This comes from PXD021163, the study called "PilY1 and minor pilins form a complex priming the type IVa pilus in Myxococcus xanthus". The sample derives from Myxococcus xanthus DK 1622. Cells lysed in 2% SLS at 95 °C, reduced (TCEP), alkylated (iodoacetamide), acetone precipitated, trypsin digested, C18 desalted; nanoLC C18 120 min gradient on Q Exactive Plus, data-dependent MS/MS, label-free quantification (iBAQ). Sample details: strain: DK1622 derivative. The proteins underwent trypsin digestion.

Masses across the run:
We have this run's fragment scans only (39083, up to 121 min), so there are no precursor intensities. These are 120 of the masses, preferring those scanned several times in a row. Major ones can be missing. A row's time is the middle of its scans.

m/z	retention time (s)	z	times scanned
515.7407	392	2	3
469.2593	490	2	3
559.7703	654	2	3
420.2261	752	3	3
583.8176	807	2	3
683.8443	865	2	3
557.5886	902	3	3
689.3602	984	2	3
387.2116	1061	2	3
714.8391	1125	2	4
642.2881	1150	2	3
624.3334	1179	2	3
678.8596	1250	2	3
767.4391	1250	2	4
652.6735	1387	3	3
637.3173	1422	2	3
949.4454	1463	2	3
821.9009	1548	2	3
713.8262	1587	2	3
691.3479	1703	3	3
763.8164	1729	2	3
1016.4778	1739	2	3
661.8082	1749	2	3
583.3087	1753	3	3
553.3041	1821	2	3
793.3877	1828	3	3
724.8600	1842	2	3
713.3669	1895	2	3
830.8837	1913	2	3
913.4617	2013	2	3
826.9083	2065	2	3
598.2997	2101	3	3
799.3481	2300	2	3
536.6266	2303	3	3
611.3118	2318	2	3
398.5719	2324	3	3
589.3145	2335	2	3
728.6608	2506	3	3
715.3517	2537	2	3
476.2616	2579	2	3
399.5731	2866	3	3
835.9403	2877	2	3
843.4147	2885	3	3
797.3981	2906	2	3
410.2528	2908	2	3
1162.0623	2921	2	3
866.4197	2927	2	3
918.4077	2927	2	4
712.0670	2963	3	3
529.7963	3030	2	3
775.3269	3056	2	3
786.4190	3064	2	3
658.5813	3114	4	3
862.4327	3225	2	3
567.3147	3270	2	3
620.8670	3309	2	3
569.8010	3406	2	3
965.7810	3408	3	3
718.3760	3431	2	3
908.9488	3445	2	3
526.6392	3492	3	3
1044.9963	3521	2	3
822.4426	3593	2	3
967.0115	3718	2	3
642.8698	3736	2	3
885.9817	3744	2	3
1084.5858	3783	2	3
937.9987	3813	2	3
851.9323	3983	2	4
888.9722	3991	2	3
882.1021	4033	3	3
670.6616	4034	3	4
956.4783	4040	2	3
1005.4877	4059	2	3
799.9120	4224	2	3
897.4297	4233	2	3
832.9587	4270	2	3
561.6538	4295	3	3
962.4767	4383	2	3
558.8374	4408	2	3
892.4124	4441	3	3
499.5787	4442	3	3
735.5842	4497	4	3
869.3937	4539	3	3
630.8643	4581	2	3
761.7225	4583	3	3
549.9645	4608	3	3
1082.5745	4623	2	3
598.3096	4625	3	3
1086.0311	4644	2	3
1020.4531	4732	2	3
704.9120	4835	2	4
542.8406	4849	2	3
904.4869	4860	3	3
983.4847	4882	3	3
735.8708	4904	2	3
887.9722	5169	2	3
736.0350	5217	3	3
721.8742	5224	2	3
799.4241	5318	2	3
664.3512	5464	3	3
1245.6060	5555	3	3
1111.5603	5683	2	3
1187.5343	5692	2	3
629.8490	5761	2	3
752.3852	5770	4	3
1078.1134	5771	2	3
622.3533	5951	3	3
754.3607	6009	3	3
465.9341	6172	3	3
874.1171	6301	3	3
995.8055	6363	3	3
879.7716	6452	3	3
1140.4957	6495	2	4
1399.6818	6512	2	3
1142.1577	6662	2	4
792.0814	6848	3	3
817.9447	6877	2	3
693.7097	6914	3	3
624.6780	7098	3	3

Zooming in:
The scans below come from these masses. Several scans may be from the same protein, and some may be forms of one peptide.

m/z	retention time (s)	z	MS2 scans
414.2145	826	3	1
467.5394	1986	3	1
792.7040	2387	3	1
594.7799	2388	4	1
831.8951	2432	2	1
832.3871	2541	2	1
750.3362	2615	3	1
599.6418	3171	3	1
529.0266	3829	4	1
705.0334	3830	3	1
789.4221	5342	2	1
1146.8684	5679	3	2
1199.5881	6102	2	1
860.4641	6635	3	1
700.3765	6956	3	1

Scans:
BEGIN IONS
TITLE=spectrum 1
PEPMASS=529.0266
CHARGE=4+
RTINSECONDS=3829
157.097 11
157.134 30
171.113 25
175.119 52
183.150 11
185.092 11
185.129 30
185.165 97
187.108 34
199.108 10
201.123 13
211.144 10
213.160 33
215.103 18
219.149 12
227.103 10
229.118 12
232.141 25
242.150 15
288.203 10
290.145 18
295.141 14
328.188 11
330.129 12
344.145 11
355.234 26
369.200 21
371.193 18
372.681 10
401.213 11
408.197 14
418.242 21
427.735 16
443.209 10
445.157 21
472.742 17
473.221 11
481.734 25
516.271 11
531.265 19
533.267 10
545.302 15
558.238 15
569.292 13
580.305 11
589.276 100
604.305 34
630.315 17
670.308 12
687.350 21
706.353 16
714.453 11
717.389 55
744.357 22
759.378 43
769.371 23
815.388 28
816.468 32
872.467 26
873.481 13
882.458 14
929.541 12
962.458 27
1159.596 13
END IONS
Best match: GIPEDKAEVIVFANNFHGR
Estimated probability: 99%
Lower-ranked matches: -
Protein: ornithine aminotransferase (rocD, Q1CVT9)
Fragment assignments:
  175.119 y1 +R
  232.141 y2 +G
  369.200 y3 +H
  516.271 y4 +F
  630.315 y5 +N
  744.357 y6 +N
  372.681 y6²⁺
  815.388 y7 +A
  408.197 y7²⁺
  962.458 y8 +F
  481.734 y8²⁺
  531.265 y9²⁺ +V
  171.113 b2 +GI
  473.221 y8-NH3²⁺
  670.308 int PEDKAE
Looks chimeric with: VLDVDDLVIADKDR (3+), giving b2 213.160, y2 290.145, b3 328.188, y3 418.242, y4 533.267, y5 604.305, y6 717.389, y8 929.541, y10 1159.596

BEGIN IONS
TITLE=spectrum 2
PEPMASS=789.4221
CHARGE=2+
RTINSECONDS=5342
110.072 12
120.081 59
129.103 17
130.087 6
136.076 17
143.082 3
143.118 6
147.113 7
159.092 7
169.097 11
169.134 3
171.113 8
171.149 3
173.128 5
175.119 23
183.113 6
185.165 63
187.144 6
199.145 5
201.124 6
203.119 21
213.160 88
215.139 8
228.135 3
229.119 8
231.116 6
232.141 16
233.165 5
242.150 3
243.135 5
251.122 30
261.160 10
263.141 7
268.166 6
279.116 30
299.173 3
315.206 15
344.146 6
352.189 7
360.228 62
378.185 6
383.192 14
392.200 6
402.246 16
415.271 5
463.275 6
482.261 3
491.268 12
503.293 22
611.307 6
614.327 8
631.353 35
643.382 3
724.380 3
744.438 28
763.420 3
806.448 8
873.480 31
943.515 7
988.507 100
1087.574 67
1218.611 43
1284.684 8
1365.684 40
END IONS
Best match: VLFMVDEIQTGLGR
Estimated probability: 99%
Lower-ranked matches: -
Protein: ornithine aminotransferase (rocD, Q1CVT9)
Fragment assignments:
  175.119 y1 +R
  232.141 y2 +G
  402.246 y4 +GL
  503.293 y5 +T
  631.353 y6 +Q
  744.438 y7 +I
  873.480 y8 +E
  988.507 y9 +D
  1087.574 y10 +V
  1218.611 y11 +M
  1365.684 y12 +F
  213.160 b2 +VL
  360.228 b3 +F
  491.268 b4 +M
  614.327 y6-NH3
  185.165 a2
  463.275 a4
  143.118 int GL-CO
  171.113 int GL
  203.119 int MV-CO
  215.139 int EI-CO
  228.135 int GLG
  231.116 int MV
  233.165 int LF-CO
  242.150 int IQ
  243.135 int EI
  251.122 int FM-CO
  261.160 int LF
  279.116 int FM
  344.146 int VDE
  378.185 int FMV
  392.200 int LFM
  120.081 imm. F

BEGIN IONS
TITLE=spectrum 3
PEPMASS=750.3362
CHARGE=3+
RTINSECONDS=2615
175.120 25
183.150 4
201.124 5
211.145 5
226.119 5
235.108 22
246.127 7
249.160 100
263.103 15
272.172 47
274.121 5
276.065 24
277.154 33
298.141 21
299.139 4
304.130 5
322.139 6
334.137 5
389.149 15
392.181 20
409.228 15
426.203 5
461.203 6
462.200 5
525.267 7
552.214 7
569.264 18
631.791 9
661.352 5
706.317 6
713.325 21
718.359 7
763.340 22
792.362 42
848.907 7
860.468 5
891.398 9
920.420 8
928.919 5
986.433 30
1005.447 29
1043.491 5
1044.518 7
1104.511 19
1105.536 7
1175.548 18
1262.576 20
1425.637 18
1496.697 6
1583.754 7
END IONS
Best match: YLDC[Carbamidomethyl]LSAYSAVNQGHC[Carbamidomethyl]HPR selected as M+1
Estimated probability: 99%
Lower-ranked matches: -
Protein: ornithine aminotransferase (rocD, Q1CVT9)
Fragment assignments:
  175.120 y1 +R
  272.172 y2 +P
  409.228 y3 +H
  569.264 y4 +C[Carbamidomethyl]
  706.317 y5 +H
  763.340 y6 +G
  891.398 y7 +Q
  1005.447 y8 +N
  1104.511 y9 +V
  1175.548 y10 +A
  1262.576 y11 +S
  631.791 y11²⁺
  1425.637 y12 +Y
  713.325 y12²⁺
  1496.697 y13 +A
  792.362 y14²⁺ +S
  848.907 y15²⁺ +L
  928.919 y16²⁺ +C[Carbamidomethyl]
  277.154 b2 +YL
  392.181 b3 +D
  552.214 b4 +C[Carbamidomethyl]
  986.433 b8
  920.420 y16-NH3²⁺
  249.160 a2
  201.124 int LS
  235.108 int AY
  246.127 int C[Carbamidomethyl]L-CO
  274.121 int C[Carbamidomethyl]L
  276.065 int DC[Carbamidomethyl]
  304.130 int SAY-H2O
  322.139 int SAY
  389.149 int LDC[Carbamidomethyl]

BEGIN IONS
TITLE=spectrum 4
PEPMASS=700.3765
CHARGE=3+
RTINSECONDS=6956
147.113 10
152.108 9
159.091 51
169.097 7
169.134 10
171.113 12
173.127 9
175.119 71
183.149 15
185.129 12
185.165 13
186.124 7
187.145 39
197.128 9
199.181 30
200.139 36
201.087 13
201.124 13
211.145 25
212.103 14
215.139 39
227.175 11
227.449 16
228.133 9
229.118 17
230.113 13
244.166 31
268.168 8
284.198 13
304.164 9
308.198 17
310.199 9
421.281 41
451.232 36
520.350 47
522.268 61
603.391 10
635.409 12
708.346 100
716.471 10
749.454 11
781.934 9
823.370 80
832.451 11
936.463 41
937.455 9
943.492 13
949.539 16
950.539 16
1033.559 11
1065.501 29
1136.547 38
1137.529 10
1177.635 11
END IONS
Best match: LTPPLIVTQAELDWAFER
Estimated probability: 99%
Lower-ranked matches: -
Protein: ornithine aminotransferase (rocD, Q1CVT9)
Fragment assignments:
  175.119 y1 +R
  304.164 y2 +E
  451.232 y3 +F
  522.268 y4 +A
  708.346 y5 +W
  823.370 y6 +D
  936.463 y7 +L
  1065.501 y8 +E
  1136.547 y9 +A
  215.139 b2 +LT
  635.409 b6
  197.128 b2-H2O
  716.471 b7-H2O
  187.145 a2
  284.198 a3
  173.127 int VT-CO
  183.149 int PL-CO
  199.181 int LI-CO
  201.087 int AE
  201.124 int VT
  211.145 int PL
  212.103 int TQ-H2O
  227.175 int LI
  229.118 int LD
  230.113 int TQ
  308.198 int PPL
  421.281 int PPLI
  520.350 int PPLIV
  159.091 imm. W

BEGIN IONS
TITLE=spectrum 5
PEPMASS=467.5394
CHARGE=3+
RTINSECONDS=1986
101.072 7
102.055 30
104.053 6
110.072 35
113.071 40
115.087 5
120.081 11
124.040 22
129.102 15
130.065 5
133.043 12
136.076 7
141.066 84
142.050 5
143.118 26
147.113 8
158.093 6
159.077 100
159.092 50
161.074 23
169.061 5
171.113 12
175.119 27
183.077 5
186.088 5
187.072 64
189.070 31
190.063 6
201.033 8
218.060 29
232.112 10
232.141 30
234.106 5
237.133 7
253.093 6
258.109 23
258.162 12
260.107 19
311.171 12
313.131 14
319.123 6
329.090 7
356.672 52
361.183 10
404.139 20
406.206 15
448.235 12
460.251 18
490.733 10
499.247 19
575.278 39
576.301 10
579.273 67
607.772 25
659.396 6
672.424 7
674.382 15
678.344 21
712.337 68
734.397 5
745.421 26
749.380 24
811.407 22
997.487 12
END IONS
Best match: GEGC[Carbamidomethyl]WVHDVEGR
Estimated probability: 99%
Lower-ranked matches: -
Protein: ornithine aminotransferase (rocD, Q1CVT9)
Fragment assignments:
  175.119 y1 +R
  232.141 y2 +G
  361.183 y3 +E
  460.251 y4 +V
  575.278 y5 +D
  712.337 y6 +H
  356.672 y6²⁺
  811.407 y7 +V
  406.206 y7²⁺
  997.487 y8 +W
  499.247 y8²⁺
  607.772 y10²⁺ +GC[Carbamidomethyl]
  187.072 b2 +GE
  158.093 y1-NH3
  490.733 y8-NH3²⁺
  169.061 b2-H2O
  159.077 a2
  190.063 int GC[Carbamidomethyl]-CO
  218.060 int GC[Carbamidomethyl]
  237.133 int VH
  253.093 int HD
  404.139 int GC[Carbamidomethyl]W
  102.055 imm. E
  110.072 imm. H
  133.043 imm. C(cam)
  159.092 imm. W

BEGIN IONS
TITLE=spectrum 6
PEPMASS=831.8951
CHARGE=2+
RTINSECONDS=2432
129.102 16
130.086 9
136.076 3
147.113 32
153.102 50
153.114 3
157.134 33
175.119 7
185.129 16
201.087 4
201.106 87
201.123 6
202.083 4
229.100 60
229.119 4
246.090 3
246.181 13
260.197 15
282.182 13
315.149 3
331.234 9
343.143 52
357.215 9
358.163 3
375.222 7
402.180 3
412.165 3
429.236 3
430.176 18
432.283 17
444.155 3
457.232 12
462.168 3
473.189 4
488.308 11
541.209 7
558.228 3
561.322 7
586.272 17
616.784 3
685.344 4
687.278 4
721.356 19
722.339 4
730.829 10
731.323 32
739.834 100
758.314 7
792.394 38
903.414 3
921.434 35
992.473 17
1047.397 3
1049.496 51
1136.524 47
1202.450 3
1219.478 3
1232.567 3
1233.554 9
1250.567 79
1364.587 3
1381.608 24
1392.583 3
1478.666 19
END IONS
Best match: ALPMNSGAEAC[Carbamidomethyl]ETAIK
Estimated probability: 99%
Lower-ranked matches: -
Protein: ornithine aminotransferase (rocD, Q1CVT9)
Fragment assignments:
  147.113 y1 +K
  260.197 y2 +I
  331.234 y3 +A
  432.283 y4 +T
  561.322 y5 +E
  721.356 y6 +C[Carbamidomethyl]
  792.394 y7 +A
  921.434 y8 +E
  992.473 y9 +A
  1049.496 y10 +G
  1136.524 y11 +S
  1250.567 y12 +N
  1381.608 y13 +M
  1478.666 y14 +P
  739.834 y14²⁺
  185.129 b2 +AL
  282.182 b3 +P
  129.102 y1-H2O
  130.086 y1-NH3
  1232.567 y12-H2O
  1233.554 y12-NH3
  616.784 y12-H2O²⁺
  1364.587 y13-NH3
  730.829 y14-H2O²⁺
  731.323 y14-NH3²⁺
  157.134 a2
  201.087 int AE
  201.106 int PM-CO
  202.083 int NS
  229.100 int PM
  246.090 int MN
  343.143 int PMN
  430.176 int PMNS
  462.168 int AC[Carbamidomethyl]ET

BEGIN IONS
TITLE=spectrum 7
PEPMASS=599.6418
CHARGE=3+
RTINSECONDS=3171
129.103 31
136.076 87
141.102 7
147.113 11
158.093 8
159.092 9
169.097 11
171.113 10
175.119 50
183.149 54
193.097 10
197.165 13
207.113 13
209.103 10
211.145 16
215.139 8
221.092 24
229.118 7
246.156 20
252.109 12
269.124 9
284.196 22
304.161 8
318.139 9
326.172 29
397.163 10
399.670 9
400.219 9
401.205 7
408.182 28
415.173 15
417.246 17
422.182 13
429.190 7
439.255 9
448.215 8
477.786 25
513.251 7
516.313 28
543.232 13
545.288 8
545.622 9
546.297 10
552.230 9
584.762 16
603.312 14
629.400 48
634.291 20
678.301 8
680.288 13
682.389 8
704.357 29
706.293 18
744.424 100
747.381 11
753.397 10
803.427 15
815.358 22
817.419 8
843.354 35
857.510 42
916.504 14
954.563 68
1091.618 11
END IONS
Best match: YGAHNYHPLDLVIER
Estimated probability: 99%
Lower-ranked matches: -
Protein: ornithine aminotransferase (rocD, Q1CVT9)
Fragment assignments:
  175.119 y1 +R
  304.161 y2 +E
  417.246 y3 +I
  516.313 y4 +V
  629.400 y5 +L
  744.424 y6 +D
  857.510 y7 +L
  954.563 y8 +P
  477.786 y8²⁺
  1091.618 y9 +H
  753.397 y12²⁺ +HNY
  817.419 y14²⁺ +GA
  545.288 y14³⁺
  221.092 b2 +YG
  429.190 b4 +AH
  543.232 b5 +N
  706.293 b6 +Y
  843.354 b7 +H
  422.182 b7²⁺
  584.762 b10²⁺ +PLD
  747.381 b13²⁺ +LVI
  158.093 y1-NH3
  400.219 y3-NH3
  193.097 a2
  678.301 a6
  815.358 a7
  183.149 int PL-CO
  209.103 int AH
  211.145 int PL
  229.118 int LD
  252.109 int HN
  326.172 int PLD
  415.173 int HNY
  439.255 int PLDL
  552.230 int HNYH
  136.076 imm. Y
  545.622 y14³⁺+i

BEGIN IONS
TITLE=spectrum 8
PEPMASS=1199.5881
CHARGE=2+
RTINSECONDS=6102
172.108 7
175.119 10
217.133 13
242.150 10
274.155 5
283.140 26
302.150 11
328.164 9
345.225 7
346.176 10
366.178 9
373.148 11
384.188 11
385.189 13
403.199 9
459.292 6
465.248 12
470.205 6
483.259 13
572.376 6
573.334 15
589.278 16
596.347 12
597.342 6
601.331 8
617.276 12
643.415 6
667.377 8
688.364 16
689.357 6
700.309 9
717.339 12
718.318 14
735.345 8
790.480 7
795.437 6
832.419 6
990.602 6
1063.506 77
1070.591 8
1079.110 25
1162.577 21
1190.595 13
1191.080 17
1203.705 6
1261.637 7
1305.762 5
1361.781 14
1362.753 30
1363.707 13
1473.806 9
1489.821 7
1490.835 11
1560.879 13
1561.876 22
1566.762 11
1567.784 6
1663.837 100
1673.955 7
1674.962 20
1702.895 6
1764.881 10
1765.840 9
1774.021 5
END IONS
Best match: QGFGPFTPGFTVVPYDDVEAVR
Estimated probability: 90%
Lower-ranked matches: -
Protein: ornithine aminotransferase (rocD, Q1CVT9)
Fragment assignments:
  175.119 y1 +R
  345.225 y3 +AV
  573.334 y5 +VE
  688.364 y6 +D
  1063.506 y9 +PYD
  1162.577 y10 +V
  1261.637 y11 +V
  1566.762 y14 +GFT
  1663.837 y15 +P
  832.419 y15²⁺
  1764.881 y16 +T
  735.345 b7
  373.148 b4-NH3
  470.205 b5-NH3
  617.276 b6-NH3
  717.339 b7-H2O
  718.318 b7-NH3
  1190.595 prec-H2O²⁺
  1191.080 prec-NH3²⁺
  302.150 int FGP
  328.164 int PFT-H2O
  346.176 int PFT
  403.199 int GPFT
  601.331 int PGFTVV

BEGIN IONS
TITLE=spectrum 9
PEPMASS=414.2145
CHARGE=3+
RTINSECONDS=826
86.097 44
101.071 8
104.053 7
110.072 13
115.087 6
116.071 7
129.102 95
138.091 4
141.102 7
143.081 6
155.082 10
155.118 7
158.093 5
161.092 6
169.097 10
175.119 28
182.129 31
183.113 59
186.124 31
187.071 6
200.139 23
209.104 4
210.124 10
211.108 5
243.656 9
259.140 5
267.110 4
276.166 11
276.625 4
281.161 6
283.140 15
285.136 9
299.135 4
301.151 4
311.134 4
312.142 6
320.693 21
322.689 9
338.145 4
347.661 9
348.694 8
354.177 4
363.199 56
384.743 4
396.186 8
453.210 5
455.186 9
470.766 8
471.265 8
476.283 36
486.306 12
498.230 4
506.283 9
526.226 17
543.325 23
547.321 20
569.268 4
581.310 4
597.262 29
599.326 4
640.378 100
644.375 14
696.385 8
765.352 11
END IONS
Best match: STEHAAPALSTR
Estimated probability: 99%
Lower-ranked matches: -
Protein: ornithine aminotransferase (rocD, Q1CVT9)
Fragment assignments:
  175.119 y1 +R
  276.166 y2 +T
  363.199 y3 +S
  476.283 y4 +L
  547.321 y5 +A
  644.375 y6 +P
  322.689 y6²⁺
  455.186 b4
  526.226 b5 +A
  597.262 b6 +A
  299.135 b6²⁺
  347.661 b7²⁺ +P
  765.352 b8 +A
  158.093 y1-NH3
  259.140 y2-NH3
  161.092 a2
  498.230 a5
  569.268 a6
  338.145 int EHA
  86.097 imm. L/I
  110.072 imm. H

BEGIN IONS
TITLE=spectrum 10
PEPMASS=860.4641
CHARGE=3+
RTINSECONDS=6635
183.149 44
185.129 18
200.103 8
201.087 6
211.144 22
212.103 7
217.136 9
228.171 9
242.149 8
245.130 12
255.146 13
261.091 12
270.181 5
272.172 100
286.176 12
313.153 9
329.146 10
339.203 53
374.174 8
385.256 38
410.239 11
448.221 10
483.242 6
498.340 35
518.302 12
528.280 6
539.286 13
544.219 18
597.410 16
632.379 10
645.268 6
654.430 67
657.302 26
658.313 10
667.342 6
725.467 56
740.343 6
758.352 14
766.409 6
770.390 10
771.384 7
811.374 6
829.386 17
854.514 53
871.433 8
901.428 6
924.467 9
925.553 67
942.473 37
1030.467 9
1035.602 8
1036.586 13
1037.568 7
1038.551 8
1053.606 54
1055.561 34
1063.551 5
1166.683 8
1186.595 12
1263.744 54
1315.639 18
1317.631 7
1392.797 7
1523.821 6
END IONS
Best match: AITPNTC[Carbamidomethyl]AILMEPIQAEAGVLIPR selected as M+1
Estimated probability: 50%
Lower-ranked matches: AITPNTC[Carbamidomethyl]ALLMEPIQAEAGVLIPR selected as M+1 50%
Leucine and isoleucine cannot be told apart here.
Protein: ornithine aminotransferase (rocD, Q1CVT9)
Fragment assignments, assuming the first:
  272.172 y2 +PR
  385.256 y3 +I
  498.340 y4 +L
  597.410 y5 +V
  654.430 y6 +G
  725.467 y7 +A
  854.514 y8 +E
  925.553 y9 +A
  1053.606 y10 +Q
  1166.683 y11 +I
  1263.744 y12 +P
  632.379 y12²⁺
  1392.797 y13 +E
  1523.821 y14 +M
  185.129 b2 +AI
  286.176 b3 +T
  758.352 b7
  829.386 b8 +A
  942.473 b9 +I
  1055.561 b10 +L
  1186.595 b11 +M
  1315.639 b12 +E
  255.146 y2-NH3
  1035.602 y10-H2O
  1036.586 y10-NH3
  518.302 y10-H2O²⁺
  740.343 b7-H2O
  811.374 b8-H2O
  924.467 b9-H2O
  183.149 int PI-CO
  200.103 int QA
  201.087 int AE
  211.144 int PI
  212.103 int PN
  217.136 int LM-CO
  242.149 int IQ
  245.130 int LM
  261.091 int ME
  270.181 int GVL
  313.153 int TPN
  329.146 int QAE
  339.203 int PIQ
  374.174 int LME
  410.239 int PIQA
  539.286 int PIQAE
  544.219 int PNTC[Carbamidomethyl]A
  657.302 int PNTC[Carbamidomethyl]AI

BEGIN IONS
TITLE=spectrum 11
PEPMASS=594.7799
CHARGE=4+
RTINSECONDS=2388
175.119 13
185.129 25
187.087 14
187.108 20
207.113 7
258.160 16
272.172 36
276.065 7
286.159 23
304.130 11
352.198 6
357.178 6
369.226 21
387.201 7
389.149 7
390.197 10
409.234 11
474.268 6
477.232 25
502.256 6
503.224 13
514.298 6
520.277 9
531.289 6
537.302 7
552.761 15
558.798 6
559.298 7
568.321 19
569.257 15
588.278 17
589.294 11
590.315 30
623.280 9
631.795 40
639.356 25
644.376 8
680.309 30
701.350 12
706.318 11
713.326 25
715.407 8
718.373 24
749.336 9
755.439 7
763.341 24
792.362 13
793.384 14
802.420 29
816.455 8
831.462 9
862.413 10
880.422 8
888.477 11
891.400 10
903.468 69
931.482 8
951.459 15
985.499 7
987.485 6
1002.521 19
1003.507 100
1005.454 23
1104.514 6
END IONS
Best match: KYLDC[Carbamidomethyl]LSAYSAVNQGHC[Carbamidomethyl]HPR
Estimated probability: 99%
Lower-ranked matches: -
Protein: ornithine aminotransferase (rocD, Q1CVT9)
Fragment assignments:
  175.119 y1 +R
  272.172 y2 +P
  409.234 y3 +H
  569.257 y4 +C[Carbamidomethyl]
  706.318 y5 +H
  763.341 y6 +G
  891.400 y7 +Q
  1005.454 y8 +N
  503.224 y8²⁺
  1104.514 y9 +V
  552.761 y9²⁺
  588.278 y10²⁺ +A
  631.795 y11²⁺ +S
  713.326 y12²⁺ +Y
  792.362 y14²⁺ +SA
  520.277 b4
  680.309 b5 +C[Carbamidomethyl]
  793.384 b6 +L
  880.422 b7 +S
  951.459 b8 +A
  623.280 y11-NH3²⁺
  862.413 b7-H2O
  389.149 int LDC[Carbamidomethyl]
Looks chimeric with: ALDGLQLSGGEK (2+), giving b2 185.129, b4 357.178, y4 390.197, y5 477.232, y6 590.315, y7 718.373, y8 831.462, y9 888.477, y10 1003.507

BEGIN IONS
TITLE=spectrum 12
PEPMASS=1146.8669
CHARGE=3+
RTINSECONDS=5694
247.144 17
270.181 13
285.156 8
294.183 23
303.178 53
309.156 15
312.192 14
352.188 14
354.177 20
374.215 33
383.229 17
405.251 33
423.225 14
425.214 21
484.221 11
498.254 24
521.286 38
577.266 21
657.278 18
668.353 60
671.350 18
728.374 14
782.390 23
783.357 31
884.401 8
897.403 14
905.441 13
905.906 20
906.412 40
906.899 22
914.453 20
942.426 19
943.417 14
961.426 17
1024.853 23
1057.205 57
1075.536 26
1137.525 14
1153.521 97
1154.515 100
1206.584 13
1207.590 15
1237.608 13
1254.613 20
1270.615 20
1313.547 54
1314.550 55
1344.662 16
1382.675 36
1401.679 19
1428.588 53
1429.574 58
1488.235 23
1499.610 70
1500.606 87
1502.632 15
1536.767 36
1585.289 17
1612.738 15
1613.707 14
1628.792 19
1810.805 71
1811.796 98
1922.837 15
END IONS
Best match: unassigned

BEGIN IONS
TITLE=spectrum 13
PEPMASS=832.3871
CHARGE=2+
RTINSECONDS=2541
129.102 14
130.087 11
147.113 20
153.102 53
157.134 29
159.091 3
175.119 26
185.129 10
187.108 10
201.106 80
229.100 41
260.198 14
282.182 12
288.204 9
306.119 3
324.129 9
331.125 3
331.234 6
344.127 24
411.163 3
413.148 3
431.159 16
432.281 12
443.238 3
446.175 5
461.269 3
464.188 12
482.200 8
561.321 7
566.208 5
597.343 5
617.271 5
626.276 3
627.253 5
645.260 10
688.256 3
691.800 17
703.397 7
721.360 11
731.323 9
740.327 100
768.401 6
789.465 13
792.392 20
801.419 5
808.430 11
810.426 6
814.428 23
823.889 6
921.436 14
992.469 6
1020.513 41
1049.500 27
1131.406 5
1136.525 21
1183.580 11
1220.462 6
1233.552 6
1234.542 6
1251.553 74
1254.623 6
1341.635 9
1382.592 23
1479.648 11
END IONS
Relative to scan 6, this peptide measures about 0.98 Da heavier. The peaks in common include scan 6's y4, y5, y6, y7, y8, y9, y10 and y11. Shifted by that mass, divided by the ion's charge: that scan's y12 to 1251.553, y13 to 1382.592, y14 to 1479.648, y14²⁺ to 740.327.
Best match: ALPMN[Deamidated]SGAEAC[Carbamidomethyl]ETAIK
Estimated probability: 99%
Lower-ranked matches: -
Protein: ornithine aminotransferase (rocD, Q1CVT9)
Fragment assignments:
  147.113 y1 +K
  260.198 y2 +I
  331.234 y3 +A
  432.281 y4 +T
  561.321 y5 +E
  721.360 y6 +C[Carbamidomethyl]
  792.392 y7 +A
  921.436 y8 +E
  992.469 y9 +A
  1049.500 y10 +G
  1136.525 y11 +S
  1251.553 y12 +N[Deamidated]
  626.276 y12²⁺
  1382.592 y13 +M
  691.800 y13²⁺
  1479.648 y14 +P
  740.327 y14²⁺
  185.129 b2 +AL
  282.182 b3 +P
  129.102 y1-H2O
  130.087 y1-NH3
  1233.552 y12-H2O
  617.271 y12-H2O²⁺
  731.323 y14-H2O²⁺
  157.134 a2
  201.106 int PM-CO
  229.100 int PM
  331.125 int N[Deamidated]SGA
  344.127 int PMN[Deamidated]
  431.159 int PMN[Deamidated]S

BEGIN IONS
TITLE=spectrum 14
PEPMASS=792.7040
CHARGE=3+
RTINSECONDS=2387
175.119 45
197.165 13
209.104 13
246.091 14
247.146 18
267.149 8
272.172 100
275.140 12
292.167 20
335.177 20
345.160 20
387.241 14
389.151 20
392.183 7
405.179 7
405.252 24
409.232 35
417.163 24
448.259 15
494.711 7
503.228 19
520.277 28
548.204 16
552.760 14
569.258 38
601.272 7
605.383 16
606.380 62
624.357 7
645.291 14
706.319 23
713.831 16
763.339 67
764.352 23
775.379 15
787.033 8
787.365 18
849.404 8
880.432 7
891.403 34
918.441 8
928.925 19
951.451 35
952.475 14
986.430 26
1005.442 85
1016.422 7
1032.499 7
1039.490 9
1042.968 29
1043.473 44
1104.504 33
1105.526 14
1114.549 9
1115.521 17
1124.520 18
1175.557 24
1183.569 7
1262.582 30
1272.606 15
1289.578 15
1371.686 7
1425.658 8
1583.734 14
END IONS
Same neutral mass as scan 11, at another charge and at about the same time. Shared peaks include scan 11's y4, y5, y6, y7, y8, y8²⁺, y9 and y9²⁺.
Best match: KYLDC[Carbamidomethyl]LSAYSAVNQGHC[Carbamidomethyl]HPR
Estimated probability: 99%
Lower-ranked matches: -
Protein: ornithine aminotransferase (rocD, Q1CVT9)
Fragment assignments:
  175.119 y1 +R
  272.172 y2 +P
  409.232 y3 +H
  569.258 y4 +C[Carbamidomethyl]
  706.319 y5 +H
  763.339 y6 +G
  891.403 y7 +Q
  1005.442 y8 +N
  503.228 y8²⁺
  1104.504 y9 +V
  552.760 y9²⁺
  1175.557 y10 +A
  1262.582 y11 +S
  1425.658 y12 +Y
  1583.734 y14 +SA
  928.925 y16²⁺ +C[Carbamidomethyl]L
  986.430 y17²⁺ +D
  1042.968 y18²⁺ +L
  1124.520 y19²⁺ +Y
  292.167 b2 +KY
  405.252 b3 +L
  520.277 b4 +D
  880.432 b7 +C[Carbamidomethyl]LS
  951.451 b8 +A
  601.272 b10²⁺ +YS
  1272.606 b11 +A
  1371.686 b12 +V
  494.711 y8-NH3²⁺
  1115.521 y19-H2O²⁺
  275.140 b2-NH3
  387.241 b3-H2O
  775.379 b6-H2O
  787.033 prec-NH3³⁺
  389.151 int LDC[Carbamidomethyl]
  392.183 int YLD
  787.365 prec-NH3³⁺+i
  1043.473 y18²⁺+i

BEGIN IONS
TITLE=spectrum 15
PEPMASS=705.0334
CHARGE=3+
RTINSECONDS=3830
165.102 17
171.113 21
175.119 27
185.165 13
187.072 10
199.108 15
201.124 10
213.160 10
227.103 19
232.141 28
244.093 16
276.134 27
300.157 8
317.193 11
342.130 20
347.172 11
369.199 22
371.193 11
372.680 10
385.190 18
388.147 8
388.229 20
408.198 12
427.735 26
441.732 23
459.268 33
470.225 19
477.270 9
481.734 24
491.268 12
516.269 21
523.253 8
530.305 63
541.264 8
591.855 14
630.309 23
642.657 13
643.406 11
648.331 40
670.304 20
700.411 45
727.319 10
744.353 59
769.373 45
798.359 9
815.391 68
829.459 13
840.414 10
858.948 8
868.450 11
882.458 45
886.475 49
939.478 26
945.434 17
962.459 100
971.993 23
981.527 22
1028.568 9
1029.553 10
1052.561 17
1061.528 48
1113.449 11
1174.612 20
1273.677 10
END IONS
Same neutral mass as scan 1, at another charge and at about the same time. The peaks in common include that scan's y4, y5, y6, y6²⁺, y7, y7²⁺, y8 and y8²⁺.
Best match: GIPEDKAEVIVFANNFHGR
Estimated probability: 99%
Lower-ranked matches: -
Protein: ornithine aminotransferase (rocD, Q1CVT9)
Fragment assignments:
  175.119 y1 +R
  232.141 y2 +G
  369.199 y3 +H
  516.269 y4 +F
  630.309 y5 +N
  744.353 y6 +N
  372.680 y6²⁺
  815.391 y7 +A
  408.198 y7²⁺
  962.459 y8 +F
  481.734 y8²⁺
  1061.528 y9 +V
  1174.612 y10 +I
  1273.677 y11 +V
  858.948 y15²⁺
  971.993 y17²⁺ +PE
  648.331 y17³⁺
  171.113 b2 +GI
  840.414 b8
  939.478 b9 +V
  1052.561 b10 +I
  798.359 y7-NH3
  945.434 y8-NH3
  185.165 int VI-CO
  199.108 int PE-CO
  213.160 int VI
  227.103 int PE
  300.157 int AEV
  342.130 int PED
  470.225 int PEDK
  541.264 int PEDKA
  670.304 int PEDKAE

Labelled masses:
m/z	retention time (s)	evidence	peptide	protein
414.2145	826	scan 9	STEHAAPALSTR	rocD
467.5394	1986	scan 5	GEGC[Carbamidomethyl]WVHDVEGR	rocD
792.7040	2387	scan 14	KYLDC[Carbamidomethyl]LSAYSAVNQGHC[Carbamidomethyl]HPR	rocD
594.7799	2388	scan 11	KYLDC[Carbamidomethyl]LSAYSAVNQGHC[Carbamidomethyl]HPR	rocD
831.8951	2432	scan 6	ALPMNSGAEAC[Carbamidomethyl]ETAIK	rocD
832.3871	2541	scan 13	ALPMN[Deamidated]SGAEAC[Carbamidomethyl]ETAIK	rocD
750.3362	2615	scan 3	YLDC[Carbamidomethyl]LSAYSAVNQGHC[Carbamidomethyl]HPR selected as M+1	rocD
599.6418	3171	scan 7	YGAHNYHPLDLVIER	rocD
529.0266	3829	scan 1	GIPEDKAEVIVFANNFHGR	rocD
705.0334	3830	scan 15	GIPEDKAEVIVFANNFHGR	rocD
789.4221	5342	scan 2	VLFMVDEIQTGLGR	rocD
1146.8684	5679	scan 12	no label	-
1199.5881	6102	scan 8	QGFGPFTPGFTVVPYDDVEAVR	rocD
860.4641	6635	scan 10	AITPNTC[Carbamidomethyl]AILMEPIQAEAGVLIPR selected as M+1 (I or L uncertain)	rocD
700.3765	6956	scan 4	LTPPLIVTQAELDWAFER	rocD

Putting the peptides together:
- Scans 1, 2, 3, 4, 5, 6, 7, 8, 9, 10, 11, 13, 14 and 15: 11 peptides of ornithine aminotransferase (rocD, Q1CVT9). These scans cover residues 2-13, 22-68, 108-123, 134-152, 167-188, 190-213, 229-242 and 381-398 of its 406 residues.